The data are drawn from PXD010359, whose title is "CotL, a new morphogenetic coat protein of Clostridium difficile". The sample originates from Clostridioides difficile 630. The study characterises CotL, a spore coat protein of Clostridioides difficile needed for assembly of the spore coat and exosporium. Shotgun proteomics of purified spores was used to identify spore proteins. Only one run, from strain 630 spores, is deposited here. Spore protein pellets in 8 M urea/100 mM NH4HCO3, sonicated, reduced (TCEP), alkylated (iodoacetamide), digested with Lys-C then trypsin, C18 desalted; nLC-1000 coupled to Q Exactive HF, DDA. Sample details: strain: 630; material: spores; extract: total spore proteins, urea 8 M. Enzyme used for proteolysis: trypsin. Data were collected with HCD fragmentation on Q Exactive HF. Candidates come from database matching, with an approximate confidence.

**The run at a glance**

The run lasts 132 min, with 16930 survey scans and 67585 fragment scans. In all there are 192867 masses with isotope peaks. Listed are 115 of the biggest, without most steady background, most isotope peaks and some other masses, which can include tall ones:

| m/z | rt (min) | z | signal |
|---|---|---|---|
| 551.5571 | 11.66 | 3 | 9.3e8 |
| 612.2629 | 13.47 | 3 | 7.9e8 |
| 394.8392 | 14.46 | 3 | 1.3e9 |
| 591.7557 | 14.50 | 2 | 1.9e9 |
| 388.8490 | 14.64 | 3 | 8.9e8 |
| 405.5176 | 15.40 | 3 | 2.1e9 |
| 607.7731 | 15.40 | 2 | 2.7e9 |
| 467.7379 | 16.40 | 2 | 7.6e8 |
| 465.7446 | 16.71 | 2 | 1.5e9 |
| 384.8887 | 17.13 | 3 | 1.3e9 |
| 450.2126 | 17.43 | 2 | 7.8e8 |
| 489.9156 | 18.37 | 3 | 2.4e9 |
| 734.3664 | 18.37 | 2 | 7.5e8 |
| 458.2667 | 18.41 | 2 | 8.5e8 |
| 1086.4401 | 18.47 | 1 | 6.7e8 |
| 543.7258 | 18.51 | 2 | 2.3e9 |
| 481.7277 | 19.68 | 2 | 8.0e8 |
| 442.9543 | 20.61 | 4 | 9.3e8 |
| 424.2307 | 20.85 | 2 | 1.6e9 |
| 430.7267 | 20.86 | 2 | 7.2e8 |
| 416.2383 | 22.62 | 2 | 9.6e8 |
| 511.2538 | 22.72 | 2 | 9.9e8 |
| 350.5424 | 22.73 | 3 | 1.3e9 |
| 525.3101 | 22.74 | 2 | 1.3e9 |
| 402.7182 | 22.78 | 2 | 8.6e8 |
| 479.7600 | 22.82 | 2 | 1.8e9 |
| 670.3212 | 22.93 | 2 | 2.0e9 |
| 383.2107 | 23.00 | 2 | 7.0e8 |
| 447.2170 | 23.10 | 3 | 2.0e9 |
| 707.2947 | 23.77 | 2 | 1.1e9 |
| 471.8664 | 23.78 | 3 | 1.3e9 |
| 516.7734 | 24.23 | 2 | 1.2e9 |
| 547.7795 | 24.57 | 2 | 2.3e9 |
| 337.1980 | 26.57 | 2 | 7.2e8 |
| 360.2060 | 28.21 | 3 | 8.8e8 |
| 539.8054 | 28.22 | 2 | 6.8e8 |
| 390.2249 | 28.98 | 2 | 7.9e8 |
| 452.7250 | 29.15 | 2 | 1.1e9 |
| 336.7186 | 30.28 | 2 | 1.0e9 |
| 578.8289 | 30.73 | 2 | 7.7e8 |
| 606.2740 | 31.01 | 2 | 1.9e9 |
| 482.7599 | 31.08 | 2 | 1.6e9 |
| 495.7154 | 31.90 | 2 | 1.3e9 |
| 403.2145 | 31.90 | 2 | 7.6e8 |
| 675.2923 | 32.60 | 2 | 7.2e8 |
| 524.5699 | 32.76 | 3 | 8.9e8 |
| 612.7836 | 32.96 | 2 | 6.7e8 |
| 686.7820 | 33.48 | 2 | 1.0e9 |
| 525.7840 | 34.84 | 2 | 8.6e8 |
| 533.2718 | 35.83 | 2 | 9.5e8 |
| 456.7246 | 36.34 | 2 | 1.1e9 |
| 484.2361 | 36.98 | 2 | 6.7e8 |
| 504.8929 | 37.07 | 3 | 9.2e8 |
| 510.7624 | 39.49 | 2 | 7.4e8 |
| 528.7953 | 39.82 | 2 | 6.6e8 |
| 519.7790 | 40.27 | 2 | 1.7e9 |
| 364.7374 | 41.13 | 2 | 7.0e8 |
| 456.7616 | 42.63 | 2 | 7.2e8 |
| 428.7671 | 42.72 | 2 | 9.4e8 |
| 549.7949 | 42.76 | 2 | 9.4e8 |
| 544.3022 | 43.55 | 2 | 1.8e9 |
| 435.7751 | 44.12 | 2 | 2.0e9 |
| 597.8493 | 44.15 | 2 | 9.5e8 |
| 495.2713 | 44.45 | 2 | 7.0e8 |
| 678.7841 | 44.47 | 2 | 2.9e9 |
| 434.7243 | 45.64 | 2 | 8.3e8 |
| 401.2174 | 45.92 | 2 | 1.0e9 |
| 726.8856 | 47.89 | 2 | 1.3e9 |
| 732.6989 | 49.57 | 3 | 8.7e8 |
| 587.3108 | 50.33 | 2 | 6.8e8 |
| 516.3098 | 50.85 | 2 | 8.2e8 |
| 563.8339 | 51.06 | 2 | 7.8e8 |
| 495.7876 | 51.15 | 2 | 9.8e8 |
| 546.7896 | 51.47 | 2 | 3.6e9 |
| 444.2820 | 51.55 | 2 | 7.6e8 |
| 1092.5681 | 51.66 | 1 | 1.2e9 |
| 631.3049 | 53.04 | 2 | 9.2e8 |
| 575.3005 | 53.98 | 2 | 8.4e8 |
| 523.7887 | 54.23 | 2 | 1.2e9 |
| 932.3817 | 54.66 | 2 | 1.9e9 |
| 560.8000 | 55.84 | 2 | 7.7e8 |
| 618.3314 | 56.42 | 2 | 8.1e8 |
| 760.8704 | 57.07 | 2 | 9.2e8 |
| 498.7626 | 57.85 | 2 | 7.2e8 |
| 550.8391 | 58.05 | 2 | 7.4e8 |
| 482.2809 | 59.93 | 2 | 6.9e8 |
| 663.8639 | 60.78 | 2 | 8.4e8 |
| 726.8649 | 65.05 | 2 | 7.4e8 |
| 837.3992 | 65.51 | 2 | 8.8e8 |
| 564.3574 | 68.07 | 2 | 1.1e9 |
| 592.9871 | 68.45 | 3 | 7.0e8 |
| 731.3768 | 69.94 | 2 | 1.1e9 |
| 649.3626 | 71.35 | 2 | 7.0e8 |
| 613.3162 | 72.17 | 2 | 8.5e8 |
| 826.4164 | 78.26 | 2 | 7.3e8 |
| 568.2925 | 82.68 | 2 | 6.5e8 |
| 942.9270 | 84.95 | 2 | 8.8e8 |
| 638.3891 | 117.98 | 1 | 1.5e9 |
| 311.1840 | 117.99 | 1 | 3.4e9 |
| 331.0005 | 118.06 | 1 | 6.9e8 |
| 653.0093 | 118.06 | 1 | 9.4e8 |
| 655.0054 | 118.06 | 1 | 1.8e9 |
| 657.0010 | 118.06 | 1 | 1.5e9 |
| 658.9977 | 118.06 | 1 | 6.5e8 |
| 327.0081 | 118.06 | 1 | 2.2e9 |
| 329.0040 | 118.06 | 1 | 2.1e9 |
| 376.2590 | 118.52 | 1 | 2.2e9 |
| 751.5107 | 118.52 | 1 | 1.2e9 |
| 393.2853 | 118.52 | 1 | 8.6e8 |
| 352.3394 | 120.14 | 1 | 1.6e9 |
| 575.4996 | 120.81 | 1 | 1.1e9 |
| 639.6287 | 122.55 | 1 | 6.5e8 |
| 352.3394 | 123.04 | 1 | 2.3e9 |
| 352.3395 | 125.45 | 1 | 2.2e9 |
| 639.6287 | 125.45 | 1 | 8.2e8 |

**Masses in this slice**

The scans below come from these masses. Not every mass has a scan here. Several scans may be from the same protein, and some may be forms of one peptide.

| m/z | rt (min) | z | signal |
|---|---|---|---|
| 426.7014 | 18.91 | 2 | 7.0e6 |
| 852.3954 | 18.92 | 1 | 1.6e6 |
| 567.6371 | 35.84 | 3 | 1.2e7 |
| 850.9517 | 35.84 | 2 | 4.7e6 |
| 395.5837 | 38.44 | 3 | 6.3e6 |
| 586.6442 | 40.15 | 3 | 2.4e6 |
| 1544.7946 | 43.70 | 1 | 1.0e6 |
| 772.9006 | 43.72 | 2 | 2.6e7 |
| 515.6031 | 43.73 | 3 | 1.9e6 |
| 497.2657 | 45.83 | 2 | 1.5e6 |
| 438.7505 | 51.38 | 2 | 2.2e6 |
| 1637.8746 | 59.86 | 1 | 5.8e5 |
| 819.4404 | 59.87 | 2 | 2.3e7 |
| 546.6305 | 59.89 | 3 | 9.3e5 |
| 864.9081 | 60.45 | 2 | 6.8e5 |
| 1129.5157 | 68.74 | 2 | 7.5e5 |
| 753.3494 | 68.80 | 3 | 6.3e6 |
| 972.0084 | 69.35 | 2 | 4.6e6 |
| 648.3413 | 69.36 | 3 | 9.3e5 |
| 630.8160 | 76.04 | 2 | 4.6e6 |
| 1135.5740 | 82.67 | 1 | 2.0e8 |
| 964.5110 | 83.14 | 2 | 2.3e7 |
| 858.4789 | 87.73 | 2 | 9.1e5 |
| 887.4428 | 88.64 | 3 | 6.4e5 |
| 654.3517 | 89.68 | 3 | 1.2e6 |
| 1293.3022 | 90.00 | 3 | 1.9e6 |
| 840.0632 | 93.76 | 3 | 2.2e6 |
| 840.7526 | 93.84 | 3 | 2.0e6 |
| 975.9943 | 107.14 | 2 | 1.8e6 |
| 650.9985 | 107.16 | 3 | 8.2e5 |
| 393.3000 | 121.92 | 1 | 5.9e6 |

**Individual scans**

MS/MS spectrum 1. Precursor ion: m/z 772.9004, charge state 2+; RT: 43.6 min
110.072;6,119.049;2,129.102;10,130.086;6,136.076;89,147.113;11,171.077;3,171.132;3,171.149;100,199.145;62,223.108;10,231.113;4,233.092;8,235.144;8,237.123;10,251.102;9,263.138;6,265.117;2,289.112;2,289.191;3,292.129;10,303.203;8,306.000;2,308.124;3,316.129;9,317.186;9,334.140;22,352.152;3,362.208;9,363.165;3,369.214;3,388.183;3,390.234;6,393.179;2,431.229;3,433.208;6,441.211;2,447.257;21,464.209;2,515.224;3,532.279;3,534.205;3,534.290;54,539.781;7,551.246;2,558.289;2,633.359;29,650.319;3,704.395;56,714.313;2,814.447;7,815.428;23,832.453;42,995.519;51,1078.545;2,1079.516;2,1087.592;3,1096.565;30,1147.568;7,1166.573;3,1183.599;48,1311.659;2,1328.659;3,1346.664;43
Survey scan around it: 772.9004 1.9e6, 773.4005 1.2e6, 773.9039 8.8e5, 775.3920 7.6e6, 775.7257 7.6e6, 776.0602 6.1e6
Rank 1: VVYSTYQAVSGSGVK (confidence 99%)
From: Aspartate-semialdehyde dehydrogenase (asd, Q17ZW9)
Fragment matches: 147.113 is y1 +K, 303.203 is y3 +GV, 390.234 is y4 +S, 447.257 is y5 +G, 534.290 is y6 +S, 633.359 is y7 +V, 317.186 is y7++, 704.395 is y8 +A, 832.453 is y9 +Q, 995.519 is y10 +Y, 1096.565 is y11 +T, 1183.599 is y12 +S, 1346.664 is y13 +Y, 199.145 is b2 +VV, 362.208 is b3 +Y, 129.102 is y1-H2O, 130.086 is y1-NH3, 814.447 is y9-H2O, 815.428 is y9-NH3, 1078.545 is y11-H2O, 539.781 is y11-H2O++, 1166.573 is y12-NH3, 1328.659 is y13-H2O, 431.229 is b4-H2O, 532.279 is b5-H2O, 171.149 is a2, 223.108 is int. YS-CO, 233.092 is int. YS-H2O, 235.144 is int. VY-CO, 237.123 is int. TY-CO, 251.102 is int. YS, 263.138 is int. VY, 265.117 is int. TY, 292.129 is int. YQ, 334.140 is int. YST-H2O, 352.152 is int. YST, 363.165 is int. YQA, 393.179 is int. TYQ, 136.076 is immonium Y

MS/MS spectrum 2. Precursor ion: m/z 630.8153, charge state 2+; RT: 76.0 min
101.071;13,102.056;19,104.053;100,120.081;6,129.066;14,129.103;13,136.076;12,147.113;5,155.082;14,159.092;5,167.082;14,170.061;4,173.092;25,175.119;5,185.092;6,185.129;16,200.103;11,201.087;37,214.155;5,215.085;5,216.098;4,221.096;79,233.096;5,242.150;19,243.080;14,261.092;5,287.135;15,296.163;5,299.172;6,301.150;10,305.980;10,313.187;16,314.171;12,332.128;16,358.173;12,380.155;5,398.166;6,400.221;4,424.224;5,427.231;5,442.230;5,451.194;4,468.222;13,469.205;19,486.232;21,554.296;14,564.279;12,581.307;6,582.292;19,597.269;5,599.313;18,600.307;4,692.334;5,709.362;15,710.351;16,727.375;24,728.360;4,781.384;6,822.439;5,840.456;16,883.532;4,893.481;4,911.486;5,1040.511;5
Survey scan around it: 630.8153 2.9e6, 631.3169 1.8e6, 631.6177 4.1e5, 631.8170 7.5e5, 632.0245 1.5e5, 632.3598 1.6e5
Rank 1: GAATNAIQIAEMA (confidence 99%)
From: Aspartate-semialdehyde dehydrogenase (asd, Q17ZW9)
Fragment matches: 221.096 is y2 +MA, 129.066 is b2 +GA, 200.103 is b3 +A, 301.150 is b4 +T, 486.232 is b6 +NA, 599.313 is b7 +I, 727.375 is b8 +Q, 840.456 is b9 +I, 911.486 is b10 +A, 332.128 is y3-H2O, 398.166 is b5-NH3, 468.222 is b6-H2O, 469.205 is b6-NH3, 581.307 is b7-H2O, 582.292 is b7-NH3, 709.362 is b8-H2O, 710.351 is b8-NH3, 822.439 is b9-H2O, 893.481 is b10-H2O, 101.071 is a2, 155.082 is int. AT-H2O, 173.092 is int. AT, 185.129 is int. AI, 201.087 is int. AE, 214.155 is int. IQ-CO, 216.098 is int. TN, 233.096 is int. EM-CO, 242.150 is int. IQ, 243.080 is int. EM-H2O, 261.092 is int. EM, 287.135 is int. ATN, 296.163 is int. IAE-H2O, 299.172 is int. NAI, 313.187 is int. AIQ, 314.171 is int. IAE, 358.173 is int. AATN, 400.221 is int. TNAI, 427.231 is int. NAIQ, 442.230 is int. QIAE, 102.056 is immonium E, 104.053 is immonium M

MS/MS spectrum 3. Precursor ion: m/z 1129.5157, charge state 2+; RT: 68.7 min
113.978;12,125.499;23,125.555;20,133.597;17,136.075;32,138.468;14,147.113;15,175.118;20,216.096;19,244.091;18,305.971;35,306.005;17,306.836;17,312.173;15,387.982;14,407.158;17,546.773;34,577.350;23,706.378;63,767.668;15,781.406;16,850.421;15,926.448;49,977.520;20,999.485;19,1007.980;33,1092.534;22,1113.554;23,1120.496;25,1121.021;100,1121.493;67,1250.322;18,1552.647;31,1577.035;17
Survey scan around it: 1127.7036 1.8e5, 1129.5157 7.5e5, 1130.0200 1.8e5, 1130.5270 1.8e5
Rank 1: NEYPTAVEFDDRDEVFVGR (confidence 90%)
From: Aspartate-semialdehyde dehydrogenase (asd, Q17ZW9)
Fragment matches: 175.118 is y1 +R, 577.350 is y5, 706.378 is y6 +E, 977.520 is y8 +RD, 1092.534 is y9 +D, 546.773 is y9++, 926.448 is y16++, 1007.980 is y17++ +Y, 244.091 is b2 +NE, 407.158 is b3 +Y, 1552.647 is b13, 999.485 is y17-NH3++, 216.096 is a2, 1120.496 is precursor-H2O++, 1121.021 is precursor-NH3++, 136.075 is immonium Y

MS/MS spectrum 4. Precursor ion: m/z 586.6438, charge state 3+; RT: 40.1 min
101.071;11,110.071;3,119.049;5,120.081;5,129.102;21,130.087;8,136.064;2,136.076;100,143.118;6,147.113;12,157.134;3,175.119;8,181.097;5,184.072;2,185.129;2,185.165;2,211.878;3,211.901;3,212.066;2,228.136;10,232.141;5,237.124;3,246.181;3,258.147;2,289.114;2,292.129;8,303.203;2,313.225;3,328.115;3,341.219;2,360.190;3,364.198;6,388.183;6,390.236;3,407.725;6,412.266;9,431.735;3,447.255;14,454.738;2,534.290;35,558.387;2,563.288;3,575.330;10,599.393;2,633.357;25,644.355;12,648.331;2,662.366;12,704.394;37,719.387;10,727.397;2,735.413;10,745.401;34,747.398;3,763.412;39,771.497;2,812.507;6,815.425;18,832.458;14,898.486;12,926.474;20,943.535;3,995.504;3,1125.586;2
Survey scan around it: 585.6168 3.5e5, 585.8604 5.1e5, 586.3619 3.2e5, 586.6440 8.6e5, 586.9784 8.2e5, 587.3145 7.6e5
Relative to scan 1, the neutral mass is about 213.12 Da heavier. Recurring here: scan 1's y3, y4, y5, y6, y7, y8, y9 and y10. Moved by the same mass: that scan's b2 to 412.266 (b3 here), b3 to 575.330 (b4 here).
Rank 1: (+57.02)-RVVYSTYQAVSGSGVK (confidence 70%)
From: Aspartate-semialdehyde dehydrogenase (asd, Q17ZW9), if the peptide is right
Fragment matches: 147.113 is y1 +K, 246.181 is y2 +V, 303.203 is y3 +G, 390.236 is y4 +S, 447.255 is y5 +G, 534.290 is y6 +S, 633.357 is y7 +V, 704.394 is y8 +A, 832.458 is y9 +Q, 995.504 is y10 +Y, 412.266 is b3 +(+57.02)-RVV, 575.330 is b4 +Y, 662.366 is b5 +S, 763.412 is b6 +T, 926.474 is b7 +Y, 1125.586 is b9 +QA, 563.288 is b9++, 129.102 is y1-H2O, 130.087 is y1-NH3, 815.425 is y9-NH3, 407.725 is y9-H2O++, 644.355 is b5-H2O, 745.401 is b6-H2O, 454.738 is b7-H2O++, 735.413 is a6, 258.147 is int. AVS, 289.114 is int. SGSG, 292.129 is int. YQ, 101.071 is immonium Q, 136.076 is immonium Y

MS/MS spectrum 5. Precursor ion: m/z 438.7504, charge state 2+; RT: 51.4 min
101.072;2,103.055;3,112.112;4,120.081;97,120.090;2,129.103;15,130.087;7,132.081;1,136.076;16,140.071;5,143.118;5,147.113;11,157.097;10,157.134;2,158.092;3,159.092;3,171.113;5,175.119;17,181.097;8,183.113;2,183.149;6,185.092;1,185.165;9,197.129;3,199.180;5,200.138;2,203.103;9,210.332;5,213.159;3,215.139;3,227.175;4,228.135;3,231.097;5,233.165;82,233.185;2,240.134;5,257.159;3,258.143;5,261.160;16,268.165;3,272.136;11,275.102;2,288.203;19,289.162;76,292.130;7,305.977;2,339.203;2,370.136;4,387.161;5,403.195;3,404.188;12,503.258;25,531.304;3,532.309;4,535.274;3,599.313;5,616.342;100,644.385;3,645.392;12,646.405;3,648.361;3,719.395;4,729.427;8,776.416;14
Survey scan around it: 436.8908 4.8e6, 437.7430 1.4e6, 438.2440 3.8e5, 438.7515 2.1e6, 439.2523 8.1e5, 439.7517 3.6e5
Rank 1: FILVDNR (confidence 99%)
From: Thiosulfate sulfurtransferase (CD630_01210, Q18CL3)
Fragment matches: 175.119 is y1 +R, 289.162 is y2 +N, 404.188 is y3 +D, 503.258 is y4 +V, 616.342 is y5 +L, 729.427 is y6 +I, 261.160 is b2 +FI, 158.092 is y1-NH3, 272.136 is y2-NH3, 387.161 is y3-NH3, 599.313 is y5-NH3, 233.165 is a2, 185.165 is int. LV-CO, 199.180 is int. IL-CO, 213.159 is int. LV, 227.175 is int. IL, 120.081 is immonium F

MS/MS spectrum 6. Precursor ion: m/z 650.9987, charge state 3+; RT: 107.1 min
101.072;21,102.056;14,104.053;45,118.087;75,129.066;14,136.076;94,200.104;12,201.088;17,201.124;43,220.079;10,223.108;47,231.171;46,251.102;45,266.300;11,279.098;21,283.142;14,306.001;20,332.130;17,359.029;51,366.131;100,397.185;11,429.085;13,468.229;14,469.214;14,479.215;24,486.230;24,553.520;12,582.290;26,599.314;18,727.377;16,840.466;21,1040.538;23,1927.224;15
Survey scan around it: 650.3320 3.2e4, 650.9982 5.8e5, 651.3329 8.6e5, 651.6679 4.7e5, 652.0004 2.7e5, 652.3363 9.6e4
Compared with scan 2, this peptide measures about 690.36 Da heavier. Shared peaks include scan 2's b2, b3, b6, b7, b8 and b9.
Rank 1: GAATNAIQIAEMALSYDLV (confidence 99%)
From: Aspartate-semialdehyde dehydrogenase (asd, Q17ZW9)
Fragment matches: 118.087 is y1 +V, 231.171 is y2 +L, 129.066 is b2 +GA, 200.104 is b3 +A, 486.230 is b6 +TNA, 599.314 is b7 +I, 727.377 is b8 +Q, 840.466 is b9 +I, 1040.538 is b11 +AE, 283.142 is b4-H2O, 397.185 is b5-H2O, 468.229 is b6-H2O, 582.290 is b7-NH3, 101.072 is a2, 201.088 is int. AE, 201.124 is int. LS, 223.108 is int. SY-CO, 251.102 is int. SY, 279.098 is int. YD, 332.130 is int. AEM, 366.131 is int. SYD, 479.215 is int. LSYD, 102.056 is immonium E, 104.053 is immonium M, 136.076 is immonium Y

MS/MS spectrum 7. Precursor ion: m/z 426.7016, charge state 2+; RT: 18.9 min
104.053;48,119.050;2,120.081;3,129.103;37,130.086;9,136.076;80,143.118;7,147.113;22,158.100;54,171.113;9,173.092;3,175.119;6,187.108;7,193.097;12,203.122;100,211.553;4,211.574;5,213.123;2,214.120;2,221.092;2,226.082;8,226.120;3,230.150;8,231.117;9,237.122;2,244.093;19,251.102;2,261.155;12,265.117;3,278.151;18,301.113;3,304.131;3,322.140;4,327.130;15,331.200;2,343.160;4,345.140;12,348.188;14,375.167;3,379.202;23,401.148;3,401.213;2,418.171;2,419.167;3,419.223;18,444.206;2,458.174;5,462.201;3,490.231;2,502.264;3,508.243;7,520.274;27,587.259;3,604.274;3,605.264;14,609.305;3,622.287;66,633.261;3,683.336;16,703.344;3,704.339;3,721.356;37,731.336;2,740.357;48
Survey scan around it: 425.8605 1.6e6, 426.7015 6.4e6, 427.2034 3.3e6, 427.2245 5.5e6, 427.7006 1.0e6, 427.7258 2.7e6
Rank 1: MVNETMK (confidence 98%)
From: Aspartate-semialdehyde dehydrogenase (asd, Q17ZW9)
Fragment matches: 147.113 is y1 +K, 278.151 is y2 +M, 379.202 is y3 +T, 508.243 is y4 +E, 622.287 is y5 +N, 721.356 is y6 +V, 231.117 is b2 +MV, 129.103 is y1-H2O, 130.086 is y1-NH3, 490.231 is y4-H2O, 604.274 is y5-H2O, 605.264 is y5-NH3, 703.344 is y6-H2O, 203.122 is a2, 214.120 is int. VN, 226.082 is int. NE-H2O, 244.093 is int. NE, 327.130 is int. NET-H2O, 343.160 is int. VNE, 345.140 is int. NET, 444.206 is int. VNET, 104.053 is immonium M

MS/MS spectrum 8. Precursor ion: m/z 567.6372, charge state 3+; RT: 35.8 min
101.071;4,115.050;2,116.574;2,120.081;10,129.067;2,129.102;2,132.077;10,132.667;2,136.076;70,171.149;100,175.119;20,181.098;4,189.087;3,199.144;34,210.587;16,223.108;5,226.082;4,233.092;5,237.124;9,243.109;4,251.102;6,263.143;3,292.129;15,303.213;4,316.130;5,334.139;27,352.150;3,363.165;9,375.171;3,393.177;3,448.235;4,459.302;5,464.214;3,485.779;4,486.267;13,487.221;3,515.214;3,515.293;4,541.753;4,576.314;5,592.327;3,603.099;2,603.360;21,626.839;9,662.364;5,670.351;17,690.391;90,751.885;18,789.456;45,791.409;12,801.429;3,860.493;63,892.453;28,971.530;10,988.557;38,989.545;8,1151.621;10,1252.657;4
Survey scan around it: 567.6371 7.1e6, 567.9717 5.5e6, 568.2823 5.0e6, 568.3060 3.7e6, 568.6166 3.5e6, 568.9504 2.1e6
Against scan 1, the neutral mass is about 156.10 Da heavier. Recurring here: that scan's b2. Shifted by that mass: scan 1's y3 to 459.302 (y5 here), y5 to 603.360 (y7 here), y6 to 690.391 (y8 here), y7 to 789.456 (y9 here), y8 to 860.493 (y10 here).
Rank 1: VVYSTYQAVSGSGVKGV (confidence 90%)
From: Aspartate-semialdehyde dehydrogenase (asd, Q17ZW9)
Fragment matches: 459.302 is y5, 603.360 is y7 +GS, 690.391 is y8 +S, 789.456 is y9 +V, 860.493 is y10 +A, 988.557 is y11 +Q, 1151.621 is y12 +Y, 576.314 is y12++, 1252.657 is y13 +T, 626.839 is y13++, 670.351 is y14++ +S, 751.885 is y15++ +Y, 801.429 is y16++ +V, 199.144 is b2 +VV, 971.530 is y11-NH3, 485.779 is y11-H2O++, 486.267 is y11-NH3++, 171.149 is a2, 189.087 is int. ST, 263.143 is int. VY, 101.071 is immonium Q, 136.076 is immonium Y

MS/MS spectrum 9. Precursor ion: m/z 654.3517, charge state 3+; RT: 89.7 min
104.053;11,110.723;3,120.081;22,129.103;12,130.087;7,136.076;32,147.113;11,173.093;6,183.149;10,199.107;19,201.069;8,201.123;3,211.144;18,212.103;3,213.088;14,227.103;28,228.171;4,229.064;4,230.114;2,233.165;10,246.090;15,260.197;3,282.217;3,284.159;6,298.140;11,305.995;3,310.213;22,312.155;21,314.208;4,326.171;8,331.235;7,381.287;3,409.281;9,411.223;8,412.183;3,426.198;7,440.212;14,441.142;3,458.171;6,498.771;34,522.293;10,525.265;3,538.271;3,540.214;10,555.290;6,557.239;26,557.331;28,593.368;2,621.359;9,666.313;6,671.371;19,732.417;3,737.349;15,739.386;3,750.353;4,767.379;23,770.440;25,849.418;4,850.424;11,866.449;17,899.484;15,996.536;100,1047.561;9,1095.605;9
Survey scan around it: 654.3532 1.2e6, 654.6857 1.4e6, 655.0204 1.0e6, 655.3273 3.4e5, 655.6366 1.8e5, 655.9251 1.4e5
Rank 1: MNPDVPLVVPEVNPEAIK (confidence 99%)
From: Aspartate-semialdehyde dehydrogenase (asd, Q17ZW9)
Fragment matches: 147.113 is y1 +K, 260.197 is y2 +I, 331.235 is y3 +A, 557.331 is y5 +PE, 671.371 is y6 +N, 770.440 is y7 +V, 899.484 is y8 +E, 996.536 is y9 +P, 498.771 is y9++, 1095.605 is y10 +V, 246.090 is b2 +MN, 458.171 is b4 +PD, 557.239 is b5 +V, 767.379 is b7 +PL, 866.449 is b8 +V, 129.103 is y1-H2O, 130.087 is y1-NH3, 314.208 is y3-NH3, 229.064 is b2-NH3, 441.142 is b4-NH3, 540.214 is b5-NH3, 750.353 is b7-NH3, 849.418 is b8-NH3, 739.386 is a7, 183.149 is int. PL-CO, 199.107 is int. PE-CO, 211.144 is int. PL, 212.103 is int. NP, 213.088 is int. PD, 227.103 is int. PE, 298.140 is int. PEA, 310.213 is int. VPL, 312.155 is int. PDV, 326.171 is int. VPE, 409.281 is int. VPLV, 411.223 is int. PEAI, 412.183 is int. NPEA, 426.198 is int. NPDV, 440.212 is int. PEVN, 522.293 is int. PDVPL, 621.359 is int. PDVPLV, 666.313 is int. PEVNPE, 104.053 is immonium M

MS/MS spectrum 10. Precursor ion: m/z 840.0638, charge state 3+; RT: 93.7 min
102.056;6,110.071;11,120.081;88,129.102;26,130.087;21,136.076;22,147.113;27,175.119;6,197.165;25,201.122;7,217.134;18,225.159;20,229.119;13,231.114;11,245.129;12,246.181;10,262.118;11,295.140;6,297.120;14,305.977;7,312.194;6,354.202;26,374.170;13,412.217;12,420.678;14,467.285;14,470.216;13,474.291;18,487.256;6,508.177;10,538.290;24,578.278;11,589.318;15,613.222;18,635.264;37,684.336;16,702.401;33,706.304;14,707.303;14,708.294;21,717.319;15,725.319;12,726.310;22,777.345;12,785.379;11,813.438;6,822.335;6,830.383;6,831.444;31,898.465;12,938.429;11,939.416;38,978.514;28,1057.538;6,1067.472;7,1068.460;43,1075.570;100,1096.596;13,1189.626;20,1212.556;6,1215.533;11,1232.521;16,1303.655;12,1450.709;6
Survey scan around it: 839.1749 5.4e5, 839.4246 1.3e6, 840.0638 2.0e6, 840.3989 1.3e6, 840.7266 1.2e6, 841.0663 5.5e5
Rank 1: N(+0.98)GHSESINVEFNNPFELDDLVK (confidence 95%)
From: Aspartate-semialdehyde dehydrogenase (asd, Q17ZW9)
Fragment matches: 147.113 is y1 +K, 246.181 is y2 +V, 474.291 is y4 +DL, 589.318 is y5 +D, 702.401 is y6 +L, 831.444 is y7 +E, 978.514 is y8 +F, 1075.570 is y9 +P, 538.290 is y9++, 1189.626 is y10 +N, 1303.655 is y11 +N, 1450.709 is y12 +F, 613.222 is b6, 726.310 is b7 +I, 420.678 is b8++ +N, 939.416 is b9 +V, 470.216 is b9++, 1068.460 is b10 +E, 1215.533 is b11 +F, 129.102 is y1-H2O, 130.087 is y1-NH3, 813.438 is y7-H2O, 508.177 is b5-H2O, 708.294 is b7-H2O, 822.335 is b8-H2O, 201.122 is int. SI, 217.134 is int. PF-CO, 229.119 is int. VE, 245.129 is int. PF, 262.118 is int. FN, 374.170 is int. PFE, 487.256 is int. PFEL, 102.056 is immonium E, 110.071 is immonium H, 120.081 is immonium F

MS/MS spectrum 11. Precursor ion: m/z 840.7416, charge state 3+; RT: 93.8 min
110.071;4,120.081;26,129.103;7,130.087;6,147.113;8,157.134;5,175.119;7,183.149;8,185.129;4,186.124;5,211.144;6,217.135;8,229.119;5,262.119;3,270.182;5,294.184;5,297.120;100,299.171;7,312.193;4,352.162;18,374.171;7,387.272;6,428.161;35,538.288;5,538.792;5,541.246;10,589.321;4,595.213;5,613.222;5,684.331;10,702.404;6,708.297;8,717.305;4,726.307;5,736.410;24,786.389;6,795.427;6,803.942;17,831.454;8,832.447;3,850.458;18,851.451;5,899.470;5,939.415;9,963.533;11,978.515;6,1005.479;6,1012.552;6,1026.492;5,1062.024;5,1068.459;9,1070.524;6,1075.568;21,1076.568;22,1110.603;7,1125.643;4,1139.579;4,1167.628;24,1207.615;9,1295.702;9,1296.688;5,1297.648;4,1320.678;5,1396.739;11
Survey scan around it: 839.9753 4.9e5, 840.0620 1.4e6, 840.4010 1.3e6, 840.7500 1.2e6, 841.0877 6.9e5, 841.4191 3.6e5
Rank 1: N(+0.98)GHSESINVEFNNPFELDDLVK with an M+2 precursor (confidence 90%)
From: Aspartate-semialdehyde dehydrogenase (asd, Q17ZW9)
Fragment matches: 147.113 is y1 +K, 589.321 is y5, 702.404 is y6 +L, 831.454 is y7 +E, 978.515 is y8 +F, 1075.568 is y9 +P, 538.288 is y9++, 613.222 is b6, 726.307 is b7 +I, 939.415 is b9 +NV, 1068.459 is b10 +E, 129.103 is y1-H2O, 130.087 is y1-NH3, 595.213 is b6-H2O, 708.297 is b7-H2O, 374.171 is int. PFE, 110.071 is immonium H, 120.081 is immonium F, 538.792 is y9++ 13C, 1076.568 is y9 13C

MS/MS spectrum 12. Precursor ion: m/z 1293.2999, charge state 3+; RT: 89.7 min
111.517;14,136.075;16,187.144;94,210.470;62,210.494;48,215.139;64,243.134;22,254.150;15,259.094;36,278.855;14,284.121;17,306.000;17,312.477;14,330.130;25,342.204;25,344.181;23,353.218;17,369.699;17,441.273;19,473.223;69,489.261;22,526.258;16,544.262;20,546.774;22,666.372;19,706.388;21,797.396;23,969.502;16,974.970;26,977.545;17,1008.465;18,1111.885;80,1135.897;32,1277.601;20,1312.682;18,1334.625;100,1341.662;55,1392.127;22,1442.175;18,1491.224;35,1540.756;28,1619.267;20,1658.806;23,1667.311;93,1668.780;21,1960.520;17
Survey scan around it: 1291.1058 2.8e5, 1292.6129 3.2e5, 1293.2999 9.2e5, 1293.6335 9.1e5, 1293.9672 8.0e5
Rank 1: TLEEAPGVVVVDNPAKNEYPTAVEFDDRDEVFVGR with an M+1 precursor (confidence 90%)
From: Aspartate-semialdehyde dehydrogenase (asd, Q17ZW9)
Fragment matches: 706.388 is y6, 489.261 is y8++ +RD, 546.774 is y9++ +D, 1277.601 is y22++, 1334.625 is y23++ +N, 1392.127 is y24++ +D, 1491.224 is y26++ +VV, 1540.756 is y27++ +V, 1667.311 is y30++ +PGV, 215.139 is b2 +TL, 344.181 is b3 +E, 473.223 is b4 +E, 544.262 is b5 +A, 797.396 is b8 +PGV, 1658.806 is y30-NH3++, 526.258 is b5-H2O, 977.545 is b10-H2O, 1442.175 is b27-NH3++, 187.144 is a2, 243.134 is int. LE, 254.150 is int. PGV, 259.094 is int. EE, 330.130 is int. EEA, 353.218 is int. PGVV, 136.075 is immonium Y

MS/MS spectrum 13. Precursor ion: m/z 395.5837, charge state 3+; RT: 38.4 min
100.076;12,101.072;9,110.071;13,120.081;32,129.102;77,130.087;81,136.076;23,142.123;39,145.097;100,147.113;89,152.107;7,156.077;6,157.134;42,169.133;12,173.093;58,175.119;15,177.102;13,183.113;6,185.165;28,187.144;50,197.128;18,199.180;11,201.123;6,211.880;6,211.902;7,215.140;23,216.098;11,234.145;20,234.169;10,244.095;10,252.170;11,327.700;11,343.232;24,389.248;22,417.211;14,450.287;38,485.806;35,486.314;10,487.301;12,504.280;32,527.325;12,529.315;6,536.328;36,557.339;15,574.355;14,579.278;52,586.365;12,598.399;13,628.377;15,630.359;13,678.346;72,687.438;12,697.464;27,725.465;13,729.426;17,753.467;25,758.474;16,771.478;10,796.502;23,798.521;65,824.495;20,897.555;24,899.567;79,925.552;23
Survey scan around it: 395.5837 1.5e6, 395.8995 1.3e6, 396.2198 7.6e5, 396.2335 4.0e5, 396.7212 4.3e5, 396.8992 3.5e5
Rank 1: ITATTVRVPVK (confidence 99%)
From: Aspartate-semialdehyde dehydrogenase (asd, Q17ZW9)
Fragment matches: 147.113 is y1 +K, 343.232 is y3 +PV, 598.399 is y5 +RV, 697.464 is y6 +V, 798.521 is y7 +T, 899.567 is y8 +T, 450.287 is y8++, 485.806 is y9++ +A, 536.328 is y10++ +T, 215.140 is b2 +IT, 129.102 is y1-H2O, 130.087 is y1-NH3, 527.325 is y10-H2O++, 197.128 is b2-H2O, 824.495 is b8-H2O, 187.144 is a2

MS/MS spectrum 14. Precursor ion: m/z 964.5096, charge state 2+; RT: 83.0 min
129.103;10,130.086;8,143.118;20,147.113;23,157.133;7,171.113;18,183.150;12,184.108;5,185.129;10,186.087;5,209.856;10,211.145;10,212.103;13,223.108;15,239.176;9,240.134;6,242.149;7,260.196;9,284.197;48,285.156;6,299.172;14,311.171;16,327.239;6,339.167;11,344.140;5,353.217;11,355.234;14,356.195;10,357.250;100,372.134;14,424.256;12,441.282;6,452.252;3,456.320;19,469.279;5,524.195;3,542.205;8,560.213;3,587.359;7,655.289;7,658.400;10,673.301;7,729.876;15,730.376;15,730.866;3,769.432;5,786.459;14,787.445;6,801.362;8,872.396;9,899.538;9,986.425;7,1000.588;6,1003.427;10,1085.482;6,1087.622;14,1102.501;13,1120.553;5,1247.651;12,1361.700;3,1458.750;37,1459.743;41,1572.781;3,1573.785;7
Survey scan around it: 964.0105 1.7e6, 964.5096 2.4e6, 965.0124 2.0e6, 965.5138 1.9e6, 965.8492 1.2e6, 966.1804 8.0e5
Rank 1: GIIANPNC(+57.02)STIQAMVPLK with an M+1 precursor (confidence 99%)
From: Aspartate-semialdehyde dehydrogenase (asd, Q17ZW9)
Fragment matches: 147.113 is y1 +K, 260.196 is y2 +L, 357.250 is y3 +P, 456.320 is y4 +V, 587.359 is y5 +M, 658.400 is y6 +A, 786.459 is y7 +Q, 899.538 is y8 +I, 1000.588 is y9 +T, 1087.622 is y10 +S, 1247.651 is y11 +C(+57.02), 1361.700 is y12 +N, 1458.750 is y13 +P, 729.876 is y13++, 1572.781 is y14 +N, 171.113 is b2 +GI, 284.197 is b3 +I, 355.234 is b4 +A, 469.279 is b5 +N, 129.103 is y1-H2O, 130.086 is y1-NH3, 769.432 is y7-NH3, 452.252 is b5-NH3, 143.118 is a2, 327.239 is a4, 441.282 is a5, 157.133 is int. IA-CO, 183.150 is int. PL-CO, 184.108 is int. NP-CO, 185.129 is int. IA, 186.087 is int. AN, 211.145 is int. PL, 212.103 is int. NP, 242.149 is int. IQ, 299.172 is int. IAN, 372.134 is int. PNC(+57.02), 560.213 is int. PNC(+57.02)ST, 673.301 is int. PNC(+57.02)STI, 730.376 is y13++ 13C, 1459.743 is y13 13C, 1573.785 is y14 13C

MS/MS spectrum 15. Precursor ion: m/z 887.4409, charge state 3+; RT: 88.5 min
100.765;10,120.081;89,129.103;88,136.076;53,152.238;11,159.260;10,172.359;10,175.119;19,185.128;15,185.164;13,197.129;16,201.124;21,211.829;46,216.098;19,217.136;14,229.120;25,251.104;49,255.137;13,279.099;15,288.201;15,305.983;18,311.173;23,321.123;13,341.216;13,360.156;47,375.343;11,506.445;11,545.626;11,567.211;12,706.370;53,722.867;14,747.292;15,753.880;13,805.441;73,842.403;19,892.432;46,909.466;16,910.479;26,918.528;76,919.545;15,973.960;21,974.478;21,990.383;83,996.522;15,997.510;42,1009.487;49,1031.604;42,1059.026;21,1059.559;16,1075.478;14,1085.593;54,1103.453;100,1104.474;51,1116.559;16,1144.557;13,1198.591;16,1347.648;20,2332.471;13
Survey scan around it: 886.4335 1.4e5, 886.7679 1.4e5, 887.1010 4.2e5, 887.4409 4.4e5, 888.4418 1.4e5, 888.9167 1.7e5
Rank 1: HSC(+57.02)TNFGADIPVNSQLIVTTSELR with an M+1 precursor (confidence 70%); else HSC(+57.02)TNFGADIPVN(+0.98)SQLIVTTSELR (confidence 15%)
Either deamidation, or the instrument picked a heavier isotope.
From: Thiosulfate sulfurtransferase (CD630_01210, Q18CL3)
Fragment matches (best match): 175.119 is y1 +R, 288.201 is y2 +L, 706.370 is y6, 805.441 is y7 +V, 918.528 is y8 +I, 1031.604 is y9 +L, 747.292 is b6, 990.383 is b9 +GAD, 1103.453 is b10 +I, 311.173 is int. PVN, 120.081 is immonium F

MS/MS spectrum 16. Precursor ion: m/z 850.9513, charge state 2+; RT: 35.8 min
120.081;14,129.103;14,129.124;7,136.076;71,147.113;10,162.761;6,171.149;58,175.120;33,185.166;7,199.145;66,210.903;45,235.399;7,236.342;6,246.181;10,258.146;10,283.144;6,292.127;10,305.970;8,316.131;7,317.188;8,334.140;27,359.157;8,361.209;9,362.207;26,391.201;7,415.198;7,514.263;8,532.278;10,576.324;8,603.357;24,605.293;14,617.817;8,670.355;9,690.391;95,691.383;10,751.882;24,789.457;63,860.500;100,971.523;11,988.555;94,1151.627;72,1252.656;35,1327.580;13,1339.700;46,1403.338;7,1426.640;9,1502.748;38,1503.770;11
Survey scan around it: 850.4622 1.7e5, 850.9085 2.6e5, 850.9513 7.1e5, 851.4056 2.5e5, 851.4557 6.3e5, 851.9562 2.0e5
The same neutral mass as scan 8, at another charge and at about the same time. Recurring here: that scan's y9, y10, y11, y12, y12++, y13, y14++ and y15++.
Rank 1: VVYSTYQAVSGSGVKGV (confidence 90%)
From: Aspartate-semialdehyde dehydrogenase (asd, Q17ZW9)
Fragment matches: 603.357 is y7, 690.391 is y8 +S, 789.457 is y9 +V, 860.500 is y10 +A, 988.555 is y11 +Q, 1151.627 is y12 +Y, 576.324 is y12++, 1252.656 is y13 +T, 1339.700 is y14 +S, 670.355 is y14++, 1502.748 is y15 +Y, 751.882 is y15++, 199.145 is b2 +VV, 362.207 is b3 +Y, 971.523 is y11-NH3, 617.817 is y13-H2O++, 532.278 is b5-H2O, 171.149 is a2, 258.146 is int. AVS, 136.076 is immonium Y

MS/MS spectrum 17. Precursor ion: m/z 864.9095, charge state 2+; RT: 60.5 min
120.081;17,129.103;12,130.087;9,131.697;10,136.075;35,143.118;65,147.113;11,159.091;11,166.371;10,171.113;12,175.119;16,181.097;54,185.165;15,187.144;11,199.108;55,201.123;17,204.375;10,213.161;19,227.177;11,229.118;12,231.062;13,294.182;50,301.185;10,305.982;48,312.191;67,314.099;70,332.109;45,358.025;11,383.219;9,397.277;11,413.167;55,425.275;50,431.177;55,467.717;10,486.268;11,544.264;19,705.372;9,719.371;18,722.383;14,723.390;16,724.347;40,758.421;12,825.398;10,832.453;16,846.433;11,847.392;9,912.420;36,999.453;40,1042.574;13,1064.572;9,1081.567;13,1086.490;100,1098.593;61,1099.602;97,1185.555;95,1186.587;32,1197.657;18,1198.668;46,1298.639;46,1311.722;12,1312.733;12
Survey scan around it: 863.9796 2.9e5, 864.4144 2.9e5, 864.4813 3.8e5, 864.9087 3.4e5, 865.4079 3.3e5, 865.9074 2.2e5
Rank 1: DDTVIVSSSTPMASYR (confidence 99%)
From: Thiosulfate sulfurtransferase (CD630_01210, Q18CL3)
Fragment matches: 175.119 is y1 +R, 724.347 is y6, 825.398 is y7 +T, 912.420 is y8 +S, 999.453 is y9 +S, 1086.490 is y10 +S, 1185.555 is y11 +V, 1298.639 is y12 +I, 231.062 is b2 +DD, 332.109 is b3 +T, 431.177 is b4 +V, 544.264 is b5 +I, 314.099 is b3-H2O, 413.167 is b4-H2O, 136.075 is immonium Y

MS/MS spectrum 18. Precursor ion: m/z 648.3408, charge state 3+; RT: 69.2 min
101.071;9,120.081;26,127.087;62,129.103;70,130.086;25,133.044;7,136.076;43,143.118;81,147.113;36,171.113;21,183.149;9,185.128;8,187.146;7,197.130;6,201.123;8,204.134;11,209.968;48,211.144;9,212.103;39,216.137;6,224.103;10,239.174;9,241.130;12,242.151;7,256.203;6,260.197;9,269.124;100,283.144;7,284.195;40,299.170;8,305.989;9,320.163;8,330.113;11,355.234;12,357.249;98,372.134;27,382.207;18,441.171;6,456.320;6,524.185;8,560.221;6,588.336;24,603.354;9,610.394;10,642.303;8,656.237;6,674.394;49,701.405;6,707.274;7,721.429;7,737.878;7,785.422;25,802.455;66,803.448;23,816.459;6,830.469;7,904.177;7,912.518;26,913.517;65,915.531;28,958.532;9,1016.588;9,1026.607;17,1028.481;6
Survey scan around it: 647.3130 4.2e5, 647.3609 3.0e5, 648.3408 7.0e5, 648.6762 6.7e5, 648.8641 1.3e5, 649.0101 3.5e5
Rank 1: GIIANPNC(+57.02)STIQAM(+15.99)VPLK (confidence 99%)
From: Aspartate-semialdehyde dehydrogenase (asd, Q17ZW9)
Fragment matches: 147.113 is y1 +K, 260.197 is y2 +L, 357.249 is y3 +P, 456.320 is y4 +V, 603.354 is y5 +M(+15.99), 674.394 is y6 +A, 802.455 is y7 +Q, 915.531 is y8 +I, 1016.588 is y9 +T, 737.878 is y13++, 171.113 is b2 +GI, 284.195 is b3 +I, 355.234 is b4 +A, 1028.481 is b10, 129.103 is y1-H2O, 130.086 is y1-NH3, 610.394 is y6-CH4SO, 785.422 is y7-NH3, 143.118 is a2, 256.203 is a3, 299.170 is int. IAN, 372.134 is int. PNC(+57.02), 101.071 is immonium Q, 133.044 is immonium C(cam)

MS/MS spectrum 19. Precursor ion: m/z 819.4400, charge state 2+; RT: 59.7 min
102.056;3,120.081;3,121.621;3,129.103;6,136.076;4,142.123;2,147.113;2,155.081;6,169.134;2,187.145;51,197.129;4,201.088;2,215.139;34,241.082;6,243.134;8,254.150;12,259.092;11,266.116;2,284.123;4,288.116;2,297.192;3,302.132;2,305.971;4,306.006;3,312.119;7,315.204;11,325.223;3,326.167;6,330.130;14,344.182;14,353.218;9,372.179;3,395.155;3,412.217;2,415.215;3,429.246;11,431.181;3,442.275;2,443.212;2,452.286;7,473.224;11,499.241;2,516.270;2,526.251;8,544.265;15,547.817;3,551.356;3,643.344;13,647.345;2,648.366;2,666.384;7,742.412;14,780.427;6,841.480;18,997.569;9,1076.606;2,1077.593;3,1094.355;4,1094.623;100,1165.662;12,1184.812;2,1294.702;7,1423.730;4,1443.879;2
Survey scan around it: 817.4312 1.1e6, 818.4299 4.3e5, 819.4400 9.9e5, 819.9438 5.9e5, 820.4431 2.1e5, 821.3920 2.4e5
Rank 1: TLEEAPGVVVVDNPAK (confidence 99%)
From: Aspartate-semialdehyde dehydrogenase (asd, Q17ZW9)
Fragment matches: 147.113 is y1 +K, 315.204 is y3 +PA, 429.246 is y4 +N, 643.344 is y6 +VD, 742.412 is y7 +V, 841.480 is y8 +V, 997.569 is y10 +GV, 547.817 is y11++ +P, 1165.662 is y12 +A, 1294.702 is y13 +E, 215.139 is b2 +TL, 344.182 is b3 +E, 473.224 is b4 +E, 544.265 is b5 +A, 129.103 is y1-H2O, 297.192 is y3-H2O, 412.217 is y4-NH3, 1077.593 is y11-NH3, 197.129 is b2-H2O, 526.251 is b5-H2O, 1076.606 is b11-H2O, 187.145 is a2, 516.270 is a5, 155.081 is int. PG, 201.088 is int. EA, 241.082 is int. EE-H2O, 243.134 is int. LE, 254.150 is int. PGV, 259.092 is int. EE, 312.119 is int. EEA-H2O, 330.130 is int. EEA, 353.218 is int. PGVV, 372.179 is int. LEE, 443.212 is int. LEEA, 452.286 is int. PGVVV, 551.356 is int. PGVVVV, 102.056 is immonium E

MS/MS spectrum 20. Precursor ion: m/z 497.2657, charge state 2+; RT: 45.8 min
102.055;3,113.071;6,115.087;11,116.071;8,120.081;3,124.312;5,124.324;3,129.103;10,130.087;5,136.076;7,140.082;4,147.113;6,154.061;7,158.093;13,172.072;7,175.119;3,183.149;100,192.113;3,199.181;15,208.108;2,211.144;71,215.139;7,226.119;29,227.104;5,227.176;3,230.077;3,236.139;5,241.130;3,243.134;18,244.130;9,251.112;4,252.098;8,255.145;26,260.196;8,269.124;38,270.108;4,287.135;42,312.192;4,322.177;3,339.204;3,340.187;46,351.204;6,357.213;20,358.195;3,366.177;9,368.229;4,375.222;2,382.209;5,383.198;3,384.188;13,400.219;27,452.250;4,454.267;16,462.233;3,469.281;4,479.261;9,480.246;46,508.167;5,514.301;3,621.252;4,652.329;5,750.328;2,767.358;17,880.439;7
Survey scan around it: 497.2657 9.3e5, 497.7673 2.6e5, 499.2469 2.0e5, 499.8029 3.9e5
Rank 1: ILDNYDLK (confidence 90%)
From: Aspartate-semialdehyde dehydrogenase (asd, Q17ZW9)
Fragment matches: 147.113 is y1 +K, 260.196 is y2 +L, 375.222 is y3 +D, 652.329 is y5 +NY, 767.358 is y6 +D, 880.439 is y7 +L, 227.176 is b2 +IL, 129.103 is y1-H2O, 130.087 is y1-NH3, 357.213 is y3-H2O, 358.195 is y3-NH3, 750.328 is y6-NH3, 199.181 is a2, 136.076 is immonium Y

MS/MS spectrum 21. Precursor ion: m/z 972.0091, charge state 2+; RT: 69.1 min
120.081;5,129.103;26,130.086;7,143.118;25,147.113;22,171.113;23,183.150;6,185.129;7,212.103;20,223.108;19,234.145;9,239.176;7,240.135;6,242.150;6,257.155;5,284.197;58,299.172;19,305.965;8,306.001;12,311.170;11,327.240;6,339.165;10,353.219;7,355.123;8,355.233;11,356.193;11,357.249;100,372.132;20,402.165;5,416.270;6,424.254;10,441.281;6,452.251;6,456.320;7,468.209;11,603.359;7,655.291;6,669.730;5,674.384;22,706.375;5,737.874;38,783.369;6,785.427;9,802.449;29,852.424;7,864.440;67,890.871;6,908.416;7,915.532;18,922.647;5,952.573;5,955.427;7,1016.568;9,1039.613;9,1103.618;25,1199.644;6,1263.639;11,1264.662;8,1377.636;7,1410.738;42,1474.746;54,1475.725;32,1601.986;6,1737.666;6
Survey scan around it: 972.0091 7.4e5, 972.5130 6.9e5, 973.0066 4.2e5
Same neutral mass as scan 18, at another charge and at about the same time. Recurring here: that scan's y1, y3, y4, y5, y6, y7, y8 and y13++.
Rank 1: GIIANPNC(+57.02)STIQAM(+15.99)VPLK (confidence 99%)
From: Aspartate-semialdehyde dehydrogenase (asd, Q17ZW9)
Fragment matches: 147.113 is y1 +K, 357.249 is y3 +PL, 456.320 is y4 +V, 603.359 is y5 +M(+15.99), 674.384 is y6 +A, 802.449 is y7 +Q, 915.532 is y8 +I, 1103.618 is y10 +ST, 1263.639 is y11 +C(+57.02), 1474.746 is y13 +PN, 737.874 is y13++, 171.113 is b2 +GI, 284.197 is b3 +I, 355.233 is b4 +A, 129.103 is y1-H2O, 130.086 is y1-NH3, 785.427 is y7-NH3, 1039.613 is y10-CH4SO, 1199.644 is y11-CH4SO, 1410.738 is y13-CH4SO, 452.251 is b5-NH3, 143.118 is a2, 327.240 is a4, 185.129 is int. IA, 212.103 is int. NP, 242.150 is int. IQ, 299.172 is int. IAN, 372.132 is int. PNC(+57.02)

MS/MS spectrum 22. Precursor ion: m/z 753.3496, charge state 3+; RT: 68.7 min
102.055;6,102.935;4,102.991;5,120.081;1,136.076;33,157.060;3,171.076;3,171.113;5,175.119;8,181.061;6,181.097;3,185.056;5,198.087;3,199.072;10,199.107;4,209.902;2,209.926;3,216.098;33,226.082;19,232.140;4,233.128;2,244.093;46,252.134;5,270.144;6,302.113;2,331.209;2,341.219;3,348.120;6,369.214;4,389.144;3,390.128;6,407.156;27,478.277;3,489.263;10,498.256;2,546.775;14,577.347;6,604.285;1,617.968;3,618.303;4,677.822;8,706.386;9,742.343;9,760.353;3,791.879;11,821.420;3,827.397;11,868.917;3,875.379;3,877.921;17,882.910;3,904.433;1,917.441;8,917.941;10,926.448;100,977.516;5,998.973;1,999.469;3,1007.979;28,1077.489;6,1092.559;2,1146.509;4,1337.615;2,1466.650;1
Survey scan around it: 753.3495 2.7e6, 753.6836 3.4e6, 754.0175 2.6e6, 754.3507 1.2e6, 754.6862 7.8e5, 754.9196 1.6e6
The same neutral mass as scan 3, at another charge and at about the same time. Recurring here: scan 3's b3, y1, y5, y6, y8, y9++, y16++ and y17++.
Rank 1: NEYPTAVEFDDRDEVFVGR (confidence 99%)
From: Aspartate-semialdehyde dehydrogenase (asd, Q17ZW9)
Fragment matches: 175.119 is y1 +R, 232.140 is y2 +G, 331.209 is y3 +V, 478.277 is y4 +F, 577.347 is y5 +V, 706.386 is y6 +E, 821.420 is y7 +D, 977.516 is y8 +R, 489.263 is y8++, 546.775 is y9++ +D, 604.285 is y10++ +D, 677.822 is y11++ +F, 742.343 is y12++ +E, 791.879 is y13++ +V, 827.397 is y14++ +A, 877.921 is y15++ +T, 926.448 is y16++ +P, 617.968 is y16+++, 1007.979 is y17++ +Y, 244.093 is b2 +NE, 407.156 is b3 +Y, 1337.615 is y11-NH3, 1466.650 is y12-NH3, 868.917 is y15-H2O++, 917.441 is y16-H2O++, 917.941 is y16-NH3++, 998.973 is y17-H2O++, 999.469 is y17-NH3++, 226.082 is b2-H2O, 389.144 is b3-H2O, 390.128 is b3-NH3, 216.098 is a2, 171.113 is int. AV, 181.097 is int. PT-H2O, 199.107 is int. PT, 252.134 is int. PTA-H2O, 270.144 is int. PTA, 369.214 is int. PTAV, 498.256 is int. PTAVE, 102.055 is immonium E, 120.081 is immonium F, 136.076 is immonium Y, 618.303 is y16+++ 13C

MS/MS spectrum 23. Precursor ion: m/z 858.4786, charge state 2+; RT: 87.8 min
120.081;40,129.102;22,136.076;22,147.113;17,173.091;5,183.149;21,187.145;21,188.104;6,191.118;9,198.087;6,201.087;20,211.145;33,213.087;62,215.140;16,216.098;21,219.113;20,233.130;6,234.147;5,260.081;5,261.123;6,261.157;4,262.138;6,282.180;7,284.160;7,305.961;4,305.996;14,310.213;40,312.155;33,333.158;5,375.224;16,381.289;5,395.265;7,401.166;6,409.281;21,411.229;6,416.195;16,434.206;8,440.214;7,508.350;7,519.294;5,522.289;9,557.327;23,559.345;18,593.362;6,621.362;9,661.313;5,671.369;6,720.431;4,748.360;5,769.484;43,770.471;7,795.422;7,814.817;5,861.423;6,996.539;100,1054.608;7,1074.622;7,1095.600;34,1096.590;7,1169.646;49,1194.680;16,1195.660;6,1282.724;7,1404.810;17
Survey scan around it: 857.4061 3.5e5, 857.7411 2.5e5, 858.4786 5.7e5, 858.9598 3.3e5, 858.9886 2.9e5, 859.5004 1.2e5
Against scan 9, this peptide measures about 245.09 Da lighter. The peaks in common include that scan's y1, y5, y6, y9 and y10. Moved by the same mass: scan 9's b5 to 312.155 (b3 here), b7 to 522.289 (b5 here), b8 to 621.362 (b6 here).
Rank 1: PDVPLVVPEVNPEAIK (confidence 99%)
From: Aspartate-semialdehyde dehydrogenase (asd, Q17ZW9)
Fragment matches: 147.113 is y1 +K, 557.327 is y5, 671.369 is y6 +N, 996.539 is y9 +PEV, 1095.600 is y10 +V, 1194.680 is y11 +V, 1404.810 is y13 +PL, 213.087 is b2 +PD, 312.155 is b3 +V, 522.289 is b5 +PL, 621.362 is b6 +V, 720.431 is b7 +V, 129.102 is y1-H2O, 284.160 is a3, 593.362 is a6, 310.213 is int. VPL, 409.281 is int. VPLV, 440.214 is int. PEVN

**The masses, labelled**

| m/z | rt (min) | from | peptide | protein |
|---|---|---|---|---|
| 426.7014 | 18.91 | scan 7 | MVNETMK | asd |
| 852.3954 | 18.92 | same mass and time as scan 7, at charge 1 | MVNETMK | asd |
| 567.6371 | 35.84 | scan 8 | VVYSTYQAVSGSGVKGV | asd |
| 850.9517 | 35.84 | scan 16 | VVYSTYQAVSGSGVKGV | asd |
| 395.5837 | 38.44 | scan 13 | ITATTVRVPVK | asd |
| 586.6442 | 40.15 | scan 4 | (+57.02)-RVVYSTYQAVSGSGVK (uncertain) | asd, if the peptide is right |
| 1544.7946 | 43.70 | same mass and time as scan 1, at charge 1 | VVYSTYQAVSGSGVK | asd |
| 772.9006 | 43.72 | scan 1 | VVYSTYQAVSGSGVK | asd |
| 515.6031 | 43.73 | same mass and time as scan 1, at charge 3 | VVYSTYQAVSGSGVK | asd |
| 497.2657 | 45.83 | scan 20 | ILDNYDLK | asd |
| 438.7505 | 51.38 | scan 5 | FILVDNR | Thiosulfate sulfurtransferase (Q18CL3) |
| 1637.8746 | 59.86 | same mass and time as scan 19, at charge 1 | TLEEAPGVVVVDNPAK | asd |
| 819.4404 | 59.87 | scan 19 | TLEEAPGVVVVDNPAK | asd |
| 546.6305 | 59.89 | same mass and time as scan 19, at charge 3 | TLEEAPGVVVVDNPAK | asd |
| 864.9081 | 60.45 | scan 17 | DDTVIVSSSTPMASYR | Thiosulfate sulfurtransferase (Q18CL3) |
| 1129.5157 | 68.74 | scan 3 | NEYPTAVEFDDRDEVFVGR | asd |
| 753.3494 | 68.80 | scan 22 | NEYPTAVEFDDRDEVFVGR | asd |
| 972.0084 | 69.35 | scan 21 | GIIANPNC(+57.02)STIQAM(+15.99)VPLK | asd |
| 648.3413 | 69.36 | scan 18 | GIIANPNC(+57.02)STIQAM(+15.99)VPLK | asd |
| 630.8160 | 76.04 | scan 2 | GAATNAIQIAEMA | asd |
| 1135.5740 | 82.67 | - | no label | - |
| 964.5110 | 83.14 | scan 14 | GIIANPNC(+57.02)STIQAMVPLK with an M+1 precursor | asd |
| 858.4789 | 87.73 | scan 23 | PDVPLVVPEVNPEAIK | asd |
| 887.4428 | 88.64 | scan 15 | HSC(+57.02)TNFGADIPVNSQLIVTTSELR with an M+1 precursor (uncertain) | Thiosulfate sulfurtransferase (Q18CL3) |
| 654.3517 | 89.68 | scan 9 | MNPDVPLVVPEVNPEAIK | asd |
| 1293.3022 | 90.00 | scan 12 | TLEEAPGVVVVDNPAKNEYPTAVEFDDRDEVFVGR with an M+1 precursor | asd |
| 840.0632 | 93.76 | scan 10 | N(+0.98)GHSESINVEFNNPFELDDLVK | asd |
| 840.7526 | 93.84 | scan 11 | N(+0.98)GHSESINVEFNNPFELDDLVK with an M+2 precursor | asd |
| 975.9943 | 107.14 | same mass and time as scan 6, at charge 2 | GAATNAIQIAEMALSYDLV | asd |
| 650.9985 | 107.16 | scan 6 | GAATNAIQIAEMALSYDLV | asd |
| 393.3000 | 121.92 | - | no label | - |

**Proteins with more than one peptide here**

- Scans 1, 2, 3, 6, 7, 8, 9, 10, 11, 12, 13, 14, 16, 18, 19, 20, 21, 22 and 23: 14 peptides of Aspartate-semialdehyde dehydrogenase (asd, Q17ZW9). These scans cover residues 103-120, 124-141, 152-168, 210-292 and 315-333 of its 333 residues. Scan 4 may belong here too.
- Scans 5, 15 and 17: 3 peptides of Thiosulfate sulfurtransferase (CD630_01210, Q18CL3). These scans cover residues 224-239, 277-300 and 309-315 of its 431 residues.